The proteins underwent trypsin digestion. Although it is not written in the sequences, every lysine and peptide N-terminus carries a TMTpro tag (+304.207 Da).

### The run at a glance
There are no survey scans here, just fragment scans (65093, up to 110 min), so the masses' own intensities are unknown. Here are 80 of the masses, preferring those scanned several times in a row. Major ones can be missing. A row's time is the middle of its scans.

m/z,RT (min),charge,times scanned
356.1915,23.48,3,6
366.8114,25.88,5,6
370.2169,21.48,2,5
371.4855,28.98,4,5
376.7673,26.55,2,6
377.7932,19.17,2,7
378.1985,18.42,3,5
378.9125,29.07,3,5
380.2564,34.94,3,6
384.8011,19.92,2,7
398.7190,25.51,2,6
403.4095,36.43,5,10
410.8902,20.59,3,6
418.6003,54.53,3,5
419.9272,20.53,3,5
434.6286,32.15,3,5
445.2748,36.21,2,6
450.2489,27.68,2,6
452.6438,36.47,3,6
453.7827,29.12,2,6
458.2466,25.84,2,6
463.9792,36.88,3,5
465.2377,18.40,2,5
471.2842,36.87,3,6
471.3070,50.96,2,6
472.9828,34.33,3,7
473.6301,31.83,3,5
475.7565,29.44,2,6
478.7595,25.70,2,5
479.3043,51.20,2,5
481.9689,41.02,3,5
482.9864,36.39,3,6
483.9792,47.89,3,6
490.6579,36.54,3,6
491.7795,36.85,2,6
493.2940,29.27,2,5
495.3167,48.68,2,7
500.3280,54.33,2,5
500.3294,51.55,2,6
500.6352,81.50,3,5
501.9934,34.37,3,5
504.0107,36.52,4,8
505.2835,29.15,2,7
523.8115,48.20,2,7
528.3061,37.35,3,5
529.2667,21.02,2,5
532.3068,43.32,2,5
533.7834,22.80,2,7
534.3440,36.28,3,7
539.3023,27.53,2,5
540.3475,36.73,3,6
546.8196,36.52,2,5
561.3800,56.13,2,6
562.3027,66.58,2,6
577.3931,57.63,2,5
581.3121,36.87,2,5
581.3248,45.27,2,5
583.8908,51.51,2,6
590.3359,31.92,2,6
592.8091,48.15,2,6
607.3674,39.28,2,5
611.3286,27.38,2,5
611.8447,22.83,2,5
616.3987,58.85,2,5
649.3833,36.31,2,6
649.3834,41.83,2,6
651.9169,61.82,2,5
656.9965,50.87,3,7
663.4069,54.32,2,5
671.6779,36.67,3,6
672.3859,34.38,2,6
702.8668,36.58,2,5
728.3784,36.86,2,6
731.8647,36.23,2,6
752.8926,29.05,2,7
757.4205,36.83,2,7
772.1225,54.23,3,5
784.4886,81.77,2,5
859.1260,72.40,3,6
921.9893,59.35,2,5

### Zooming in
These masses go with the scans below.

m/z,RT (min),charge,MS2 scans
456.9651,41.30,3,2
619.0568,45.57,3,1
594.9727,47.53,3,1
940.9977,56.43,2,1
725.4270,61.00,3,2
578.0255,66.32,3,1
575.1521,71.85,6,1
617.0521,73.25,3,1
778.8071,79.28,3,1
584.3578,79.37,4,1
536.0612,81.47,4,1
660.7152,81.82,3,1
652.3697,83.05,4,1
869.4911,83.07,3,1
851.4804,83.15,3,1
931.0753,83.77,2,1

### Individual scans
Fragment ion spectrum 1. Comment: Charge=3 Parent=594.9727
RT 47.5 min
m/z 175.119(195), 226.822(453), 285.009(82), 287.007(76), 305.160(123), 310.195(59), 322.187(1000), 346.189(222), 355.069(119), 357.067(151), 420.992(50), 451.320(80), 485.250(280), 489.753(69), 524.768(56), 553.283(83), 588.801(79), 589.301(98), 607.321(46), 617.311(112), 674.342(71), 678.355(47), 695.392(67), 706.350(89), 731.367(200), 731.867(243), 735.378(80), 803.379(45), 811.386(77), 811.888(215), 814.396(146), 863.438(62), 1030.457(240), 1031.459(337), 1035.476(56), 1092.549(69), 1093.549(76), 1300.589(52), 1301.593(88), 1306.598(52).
Top candidate: RDDAGTGAGAGLDFR - 99%
Annotated peaks: 322.187 is y2, 731.867 is b13^2 M+1, 346.189 is b3^2, 731.367 is b13^2, 175.119 is y1, 305.160 is y2-17, 617.311 is b11^2, 589.301 is precursor-17^3, 553.283 is b9^2, 735.378 is y7, 588.801 is b10^2, 1093.549 is y12 M+1, 674.342 is b3-17, 1092.549 is y12, 863.438 is y9, 524.768 is b8^2, 678.355 is y6, 607.321 is y5

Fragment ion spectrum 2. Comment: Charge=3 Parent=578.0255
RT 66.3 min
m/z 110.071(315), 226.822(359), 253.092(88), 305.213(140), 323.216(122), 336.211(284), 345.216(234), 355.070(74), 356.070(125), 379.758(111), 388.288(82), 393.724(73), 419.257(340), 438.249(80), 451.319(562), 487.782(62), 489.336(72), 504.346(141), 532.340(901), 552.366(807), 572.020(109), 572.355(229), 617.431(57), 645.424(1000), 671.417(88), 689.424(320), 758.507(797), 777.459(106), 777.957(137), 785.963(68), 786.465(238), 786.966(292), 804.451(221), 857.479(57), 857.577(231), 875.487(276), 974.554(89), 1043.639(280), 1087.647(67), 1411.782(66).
Top candidate: NILLVADHTK - 99%
Annotated peaks: 645.424 is b3, 532.340 is b2, 552.366 is y2, 758.507 is b4, 451.319 is y1, 419.257 is b1, 689.424 is y3, 110.071 is imm H, 336.211 is y3-18^2, 1043.639 is b7, 875.487 is y5, 345.216 is y3^2, 857.577 is b5, 804.451 is y4, 504.346 is a2, 305.213 is cleaved tag, 572.020 is precursor-18^3, 974.554 is y6, 671.417 is y3-18, 253.092 is DH internal, 438.249 is y5^2, 393.724 is y4-18^2, 1087.647 is y7, 487.782 is y6^2, 857.479 is y5-18, 617.431 is a3

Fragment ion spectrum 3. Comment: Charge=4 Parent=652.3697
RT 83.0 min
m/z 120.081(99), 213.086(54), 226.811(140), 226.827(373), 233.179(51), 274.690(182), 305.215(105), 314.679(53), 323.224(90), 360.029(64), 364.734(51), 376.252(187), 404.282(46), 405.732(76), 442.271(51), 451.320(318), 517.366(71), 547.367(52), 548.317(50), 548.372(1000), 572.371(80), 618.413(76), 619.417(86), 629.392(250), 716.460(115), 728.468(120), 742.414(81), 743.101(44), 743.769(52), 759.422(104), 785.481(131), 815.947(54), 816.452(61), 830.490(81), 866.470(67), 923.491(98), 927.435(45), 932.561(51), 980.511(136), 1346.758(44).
Top candidate: APVGVGFTVVDHFTNNVPK - 99%
Annotated peaks: 548.372 is y2, 451.320 is y1, 629.392 is b4, 376.252 is b1, 274.690 is y2^2, 980.511 is b16^2, 785.481 is b6, 305.215 is cleaved tag, 120.081 is imm F, 923.491 is b15^2, 742.414 is b12^2, 572.371 is b3, 866.470 is b14^2, 816.452 is b13^2 M+1, 815.947 is b13^2, 1346.758 is b11

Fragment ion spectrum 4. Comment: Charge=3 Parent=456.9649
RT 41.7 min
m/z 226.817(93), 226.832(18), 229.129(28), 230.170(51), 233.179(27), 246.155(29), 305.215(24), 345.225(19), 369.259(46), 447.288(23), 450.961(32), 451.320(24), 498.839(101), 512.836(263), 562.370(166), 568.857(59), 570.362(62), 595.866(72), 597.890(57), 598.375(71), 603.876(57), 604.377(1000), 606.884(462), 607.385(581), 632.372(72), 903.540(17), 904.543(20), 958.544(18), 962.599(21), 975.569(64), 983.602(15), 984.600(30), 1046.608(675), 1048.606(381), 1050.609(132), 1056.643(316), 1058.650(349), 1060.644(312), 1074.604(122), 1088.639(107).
Top candidate: KSSLVAR - 60%
Annotated peaks: 512.836 is b4^2, 562.370 is b5^2, 632.372 is y6, 597.890 is b6^2, 369.259 is b1^2, 450.961 is precursor-18^3, 246.155 is y2, 229.129 is y2-17, 305.215 is cleaved tag, 447.288 is b3-18^2, 345.225 is y3

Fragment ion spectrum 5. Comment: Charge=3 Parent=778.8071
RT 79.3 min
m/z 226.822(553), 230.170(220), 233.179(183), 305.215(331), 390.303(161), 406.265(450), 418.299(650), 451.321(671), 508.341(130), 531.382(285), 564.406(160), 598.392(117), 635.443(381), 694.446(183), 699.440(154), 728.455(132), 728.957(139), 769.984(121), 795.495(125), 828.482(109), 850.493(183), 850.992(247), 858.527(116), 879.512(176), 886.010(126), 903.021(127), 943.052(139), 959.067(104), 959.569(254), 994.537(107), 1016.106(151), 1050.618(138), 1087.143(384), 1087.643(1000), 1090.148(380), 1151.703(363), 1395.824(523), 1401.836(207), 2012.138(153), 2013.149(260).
Top candidate: IIYTLKDEDAIK - 99%
Annotated peaks: 451.321 is y1, 418.299 is b1, 635.443 is y3, 305.215 is cleaved tag, 531.382 is b2, 850.992 is b9^2 M+1, 694.446 is b3, 850.493 is b9^2, 879.512 is y5, 390.303 is a1, 564.406 is y2, 728.957 is b7^2 M+1, 728.455 is b7^2, 886.010 is b10^2, 795.495 is b4, 994.537 is y6, 959.067 is y11^2

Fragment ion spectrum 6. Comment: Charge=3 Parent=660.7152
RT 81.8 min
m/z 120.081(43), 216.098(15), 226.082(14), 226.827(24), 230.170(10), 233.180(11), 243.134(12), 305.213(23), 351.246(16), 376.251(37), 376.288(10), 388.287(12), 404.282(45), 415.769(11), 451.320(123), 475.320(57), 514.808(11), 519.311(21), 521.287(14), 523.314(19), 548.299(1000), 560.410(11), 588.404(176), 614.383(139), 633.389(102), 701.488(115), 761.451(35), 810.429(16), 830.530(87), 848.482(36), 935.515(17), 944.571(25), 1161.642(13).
Top candidate: VALLENTSSFYK - 99%
Annotated peaks: 588.404 is b3, 614.383 is y2, 451.320 is y1, 701.488 is b4, 830.530 is b5, 475.320 is b2, 404.282 is b1, 120.081 is imm F, 848.482 is y4, 761.451 is y3, 944.571 is b6, 305.213 is cleaved tag, 935.515 is y5, 560.410 is a3, 376.288 is a1

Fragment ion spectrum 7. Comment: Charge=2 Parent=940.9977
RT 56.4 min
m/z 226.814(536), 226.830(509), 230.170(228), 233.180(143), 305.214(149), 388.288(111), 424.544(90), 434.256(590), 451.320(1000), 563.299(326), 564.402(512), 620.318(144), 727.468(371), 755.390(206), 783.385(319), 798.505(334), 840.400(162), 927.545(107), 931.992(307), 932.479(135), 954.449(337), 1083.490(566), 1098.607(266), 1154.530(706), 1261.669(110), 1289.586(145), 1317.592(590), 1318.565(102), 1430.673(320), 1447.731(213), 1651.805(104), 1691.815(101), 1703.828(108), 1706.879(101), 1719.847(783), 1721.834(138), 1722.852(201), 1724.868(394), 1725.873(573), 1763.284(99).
Top candidate: EEGYGNEAYLK - 99%
Annotated peaks: 451.320 is y1, 1154.530 is b8, 434.256 is b1, 1317.592 is b9, 1083.490 is b7, 564.402 is y2, 727.468 is y3, 954.449 is b6, 798.505 is y4, 563.299 is b2, 1430.673 is b10, 783.385 is b4, 931.992 is precursor-18^2, 1098.607 is y7, 1447.731 is y10, 755.390 is a4, 840.400 is b5, 305.214 is cleaved tag, 620.318 is b3, 932.479 is precursor-17^2, 1261.669 is y8, 927.545 is y5

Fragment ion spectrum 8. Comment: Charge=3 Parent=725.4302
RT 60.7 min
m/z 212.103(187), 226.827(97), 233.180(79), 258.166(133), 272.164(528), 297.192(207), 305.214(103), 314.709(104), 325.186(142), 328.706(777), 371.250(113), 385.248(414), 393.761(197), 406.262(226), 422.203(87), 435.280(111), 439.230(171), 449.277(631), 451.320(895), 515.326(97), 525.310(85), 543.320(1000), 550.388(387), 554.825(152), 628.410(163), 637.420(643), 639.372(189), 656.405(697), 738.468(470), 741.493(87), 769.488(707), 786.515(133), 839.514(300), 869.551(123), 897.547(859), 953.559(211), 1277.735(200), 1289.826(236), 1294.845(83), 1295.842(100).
Top candidate: THLLQPGGLNTTSVK - 99%
Annotated peaks: 543.320 is b2, 451.320 is y1, 897.547 is b5, 328.706 is b3^2, 769.488 is b4, 656.405 is b3, 637.420 is y3, 449.277 is b5^2, 272.164 is b2^2, 738.468 is y4, 385.248 is b4^2, 550.388 is y2, 839.514 is y5, 406.262 is b1, 953.559 is y6, 1277.735 is y10, 639.372 is y10^2, 212.103 is PGG internal, 439.230 is PGGLN internal, 628.410 is a3, 554.825 is b8^2, 325.186 is PGGL internal, 869.551 is a5, 305.214 is cleaved tag, 515.326 is a2, 741.493 is a4, 525.310 is b2-18

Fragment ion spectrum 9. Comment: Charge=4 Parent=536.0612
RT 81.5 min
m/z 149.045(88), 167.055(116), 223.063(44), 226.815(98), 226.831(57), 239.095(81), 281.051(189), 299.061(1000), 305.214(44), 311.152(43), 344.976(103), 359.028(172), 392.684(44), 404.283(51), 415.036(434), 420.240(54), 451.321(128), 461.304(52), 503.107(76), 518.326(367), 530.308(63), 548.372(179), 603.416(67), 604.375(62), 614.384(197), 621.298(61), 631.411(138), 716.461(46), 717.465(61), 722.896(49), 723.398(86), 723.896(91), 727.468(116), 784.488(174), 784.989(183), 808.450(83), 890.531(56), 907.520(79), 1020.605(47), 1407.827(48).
Top candidate: VGGLPGELSHYIYK - 99%
Annotated peaks: 518.326 is b3, 614.384 is y2, 631.411 is b4, 451.321 is y1, 727.468 is y3, 603.416 is a4, 621.298 is PGELSH internal, 890.531 is y4, 461.304 is b2, 404.283 is b1, 305.214 is cleaved tag

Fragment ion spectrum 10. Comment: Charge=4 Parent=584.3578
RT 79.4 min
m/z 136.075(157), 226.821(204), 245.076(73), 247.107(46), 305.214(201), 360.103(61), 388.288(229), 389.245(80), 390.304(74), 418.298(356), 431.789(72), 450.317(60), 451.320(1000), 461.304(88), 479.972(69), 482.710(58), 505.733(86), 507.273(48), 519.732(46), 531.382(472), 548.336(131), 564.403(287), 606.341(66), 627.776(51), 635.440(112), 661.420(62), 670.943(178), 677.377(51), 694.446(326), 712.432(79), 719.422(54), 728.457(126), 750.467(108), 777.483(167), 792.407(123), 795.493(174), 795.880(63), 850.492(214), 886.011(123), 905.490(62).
Same neutral mass as scan 5, at another charge and at about the same time. The peaks in common include scan 5's b3, b4, b7^2, b9^2, b10^2, y1, y2 and y3.
Top candidate: IIYTLKDEDAIK - 99%
Annotated peaks: 451.320 is y1, 531.382 is b2, 418.298 is b1, 694.446 is b3, 564.403 is y2, 850.492 is b9^2, 305.214 is cleaved tag, 670.943 is b6^2, 795.493 is b4, 777.483 is b4-18, 136.075 is imm Y, 548.336 is KD internal, 728.457 is b7^2, 886.011 is b10^2, 792.407 is KDED internal, 635.440 is y3, 750.467 is y4, 390.304 is a1, 245.076 is DE internal, 661.420 is LKD internal, 360.103 is DED internal, 677.377 is KDE internal

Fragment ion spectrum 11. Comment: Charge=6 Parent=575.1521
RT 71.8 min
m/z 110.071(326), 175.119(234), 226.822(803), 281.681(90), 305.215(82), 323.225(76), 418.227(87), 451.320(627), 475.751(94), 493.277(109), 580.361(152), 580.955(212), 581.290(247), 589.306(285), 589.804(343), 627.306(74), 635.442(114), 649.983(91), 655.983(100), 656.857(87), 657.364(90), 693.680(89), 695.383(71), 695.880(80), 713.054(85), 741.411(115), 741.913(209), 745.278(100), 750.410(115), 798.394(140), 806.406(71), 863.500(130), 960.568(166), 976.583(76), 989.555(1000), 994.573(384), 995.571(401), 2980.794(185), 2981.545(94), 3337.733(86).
Top candidate: unidentified

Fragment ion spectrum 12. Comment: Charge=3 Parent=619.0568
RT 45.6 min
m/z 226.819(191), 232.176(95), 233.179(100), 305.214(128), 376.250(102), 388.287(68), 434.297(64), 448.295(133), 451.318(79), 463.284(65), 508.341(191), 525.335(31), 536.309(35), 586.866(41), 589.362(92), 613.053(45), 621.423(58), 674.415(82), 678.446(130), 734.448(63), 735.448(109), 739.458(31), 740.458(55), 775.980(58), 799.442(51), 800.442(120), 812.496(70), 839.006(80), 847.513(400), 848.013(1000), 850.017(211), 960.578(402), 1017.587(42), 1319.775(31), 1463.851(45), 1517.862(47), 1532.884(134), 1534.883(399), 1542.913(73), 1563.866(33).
Top candidate: ASKPGQGLGK - 99%
Annotated peaks: 960.578 is y7, 508.341 is y2, 448.295 is b3^2, 678.446 is y4, 305.214 is cleaved tag, 376.250 is b1, 589.362 is b6^2, 674.415 is b8^2, 451.318 is y1, 463.284 is b2, 434.297 is y1-17, 621.423 is y3, 740.458 is y9^2, 613.053 is precursor-18^3, 525.335 is b5^2

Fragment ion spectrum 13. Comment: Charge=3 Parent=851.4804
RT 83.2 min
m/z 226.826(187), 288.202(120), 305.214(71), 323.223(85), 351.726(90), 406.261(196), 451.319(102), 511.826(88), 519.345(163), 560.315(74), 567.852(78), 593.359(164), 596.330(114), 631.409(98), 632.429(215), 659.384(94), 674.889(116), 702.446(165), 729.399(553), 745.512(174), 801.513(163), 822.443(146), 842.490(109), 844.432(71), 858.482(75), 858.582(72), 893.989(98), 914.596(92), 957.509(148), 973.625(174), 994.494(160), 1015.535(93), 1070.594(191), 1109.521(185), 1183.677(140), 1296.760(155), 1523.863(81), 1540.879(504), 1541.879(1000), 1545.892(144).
Top candidate: KDAVYYLGSDFSFK - 90%
Annotated peaks: 593.359 is b5^2, 674.889 is b6^2, 451.319 is y1, 511.826 is b4^2, 305.214 is cleaved tag
Probable co-eluting peptide: TLLIIDANLGQAR, 2+, precursor 851.51. Ions: 519.345 is b2, 632.429 is b3, 729.399 is y7, 745.512 is b4, 844.432 is y8, 957.509 is y9, 973.625 is b6, 1070.594 is y10, 1183.677 is y11, 1296.760 is y12

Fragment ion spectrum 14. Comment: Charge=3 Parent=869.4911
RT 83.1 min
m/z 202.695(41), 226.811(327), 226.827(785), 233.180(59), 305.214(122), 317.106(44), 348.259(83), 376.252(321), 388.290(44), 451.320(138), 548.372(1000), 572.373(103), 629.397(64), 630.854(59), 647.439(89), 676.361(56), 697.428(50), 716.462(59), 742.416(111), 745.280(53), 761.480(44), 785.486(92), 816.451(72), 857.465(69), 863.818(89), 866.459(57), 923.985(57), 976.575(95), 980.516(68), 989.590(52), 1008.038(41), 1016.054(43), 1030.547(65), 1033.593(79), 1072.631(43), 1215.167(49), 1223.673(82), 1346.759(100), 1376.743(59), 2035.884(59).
Same neutral mass as scan 3, in a different charge state and at about the same time. Shared peaks include scan 3's b3, b4, b6, b11, b12^2, b16^2, y1 and y2.
Top candidate: APVGVGFTVVDHFTNNVPK - 99%
Annotated peaks: 548.372 is y2, 376.252 is b1, 451.320 is y1, 305.214 is cleaved tag, 742.416 is b12^2, 572.373 is b3, 1346.759 is b11, 976.575 is y6, 785.486 is b6, 863.818 is precursor-17^3, 647.439 is y3, 348.259 is a1, 1033.593 is b8, 857.465 is b14-18^2, 980.516 is b16^2, 629.397 is b4, 630.854 is y8^2, 761.480 is y4

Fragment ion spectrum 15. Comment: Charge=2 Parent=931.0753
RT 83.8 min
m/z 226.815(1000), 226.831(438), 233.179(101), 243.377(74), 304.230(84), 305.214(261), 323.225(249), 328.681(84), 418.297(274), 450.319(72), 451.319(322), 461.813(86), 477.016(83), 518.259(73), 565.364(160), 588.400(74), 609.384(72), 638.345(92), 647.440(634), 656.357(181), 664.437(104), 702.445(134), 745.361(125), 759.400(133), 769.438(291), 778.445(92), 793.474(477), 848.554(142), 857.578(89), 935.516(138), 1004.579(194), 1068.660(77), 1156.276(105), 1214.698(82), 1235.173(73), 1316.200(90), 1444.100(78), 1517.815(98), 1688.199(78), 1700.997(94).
Top candidate: LFVEPNPIPVK - 99%
Annotated peaks: 647.440 is y3, 793.474 is b4, 451.319 is y1, 418.297 is b1, 305.214 is cleaved tag, 1004.579 is b6, 565.364 is b2, 664.437 is b3, 857.578 is y5, 1214.698 is b8, 1068.660 is y7

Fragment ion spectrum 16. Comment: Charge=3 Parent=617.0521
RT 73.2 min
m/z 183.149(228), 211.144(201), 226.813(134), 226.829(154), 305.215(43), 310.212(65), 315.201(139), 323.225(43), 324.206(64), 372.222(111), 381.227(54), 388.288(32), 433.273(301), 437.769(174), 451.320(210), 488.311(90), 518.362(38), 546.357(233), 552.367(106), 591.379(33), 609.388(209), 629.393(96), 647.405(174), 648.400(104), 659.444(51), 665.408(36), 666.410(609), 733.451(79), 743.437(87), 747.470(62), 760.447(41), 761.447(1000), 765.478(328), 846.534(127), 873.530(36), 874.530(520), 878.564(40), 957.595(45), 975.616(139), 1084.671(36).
Top candidate: QITNIPIVGGTK - 99%
Annotated peaks: 761.447 is b4, 666.410 is y4, 874.530 is b5, 765.478 is y5, 433.273 is b1, 546.357 is b2, 183.149 is IP-28 internal, 451.320 is y1, 609.388 is y3, 211.144 is IP internal, 647.405 is b3, 975.616 is y7, 846.534 is a5, 552.367 is y2, 648.400 is y4-18, 629.393 is b3-18, 488.311 is y7^2, 743.437 is b4-18, 733.451 is a4, 310.212 is PIV internal, 747.470 is y5-18, 305.215 is cleaved tag, 878.564 is y6, 518.362 is a2, 1084.671 is b7, 591.379 is y3-18

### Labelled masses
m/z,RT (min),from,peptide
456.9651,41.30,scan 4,KSSLVAR (uncertain)
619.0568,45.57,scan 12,ASKPGQGLGK
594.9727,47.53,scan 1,RDDAGTGAGAGLDFR
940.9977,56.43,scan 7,EEGYGNEAYLK
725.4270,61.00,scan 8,THLLQPGGLNTTSVK
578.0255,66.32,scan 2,NILLVADHTK
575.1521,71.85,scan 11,no label
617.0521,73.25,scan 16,QITNIPIVGGTK
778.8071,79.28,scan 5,IIYTLKDEDAIK
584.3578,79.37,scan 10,IIYTLKDEDAIK
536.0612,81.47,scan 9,VGGLPGELSHYIYK
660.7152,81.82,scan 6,VALLENTSSFYK
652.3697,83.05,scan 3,APVGVGFTVVDHFTNNVPK
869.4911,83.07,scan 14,APVGVGFTVVDHFTNNVPK
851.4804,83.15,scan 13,KDAVYYLGSDFSFK
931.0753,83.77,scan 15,LFVEPNPIPVK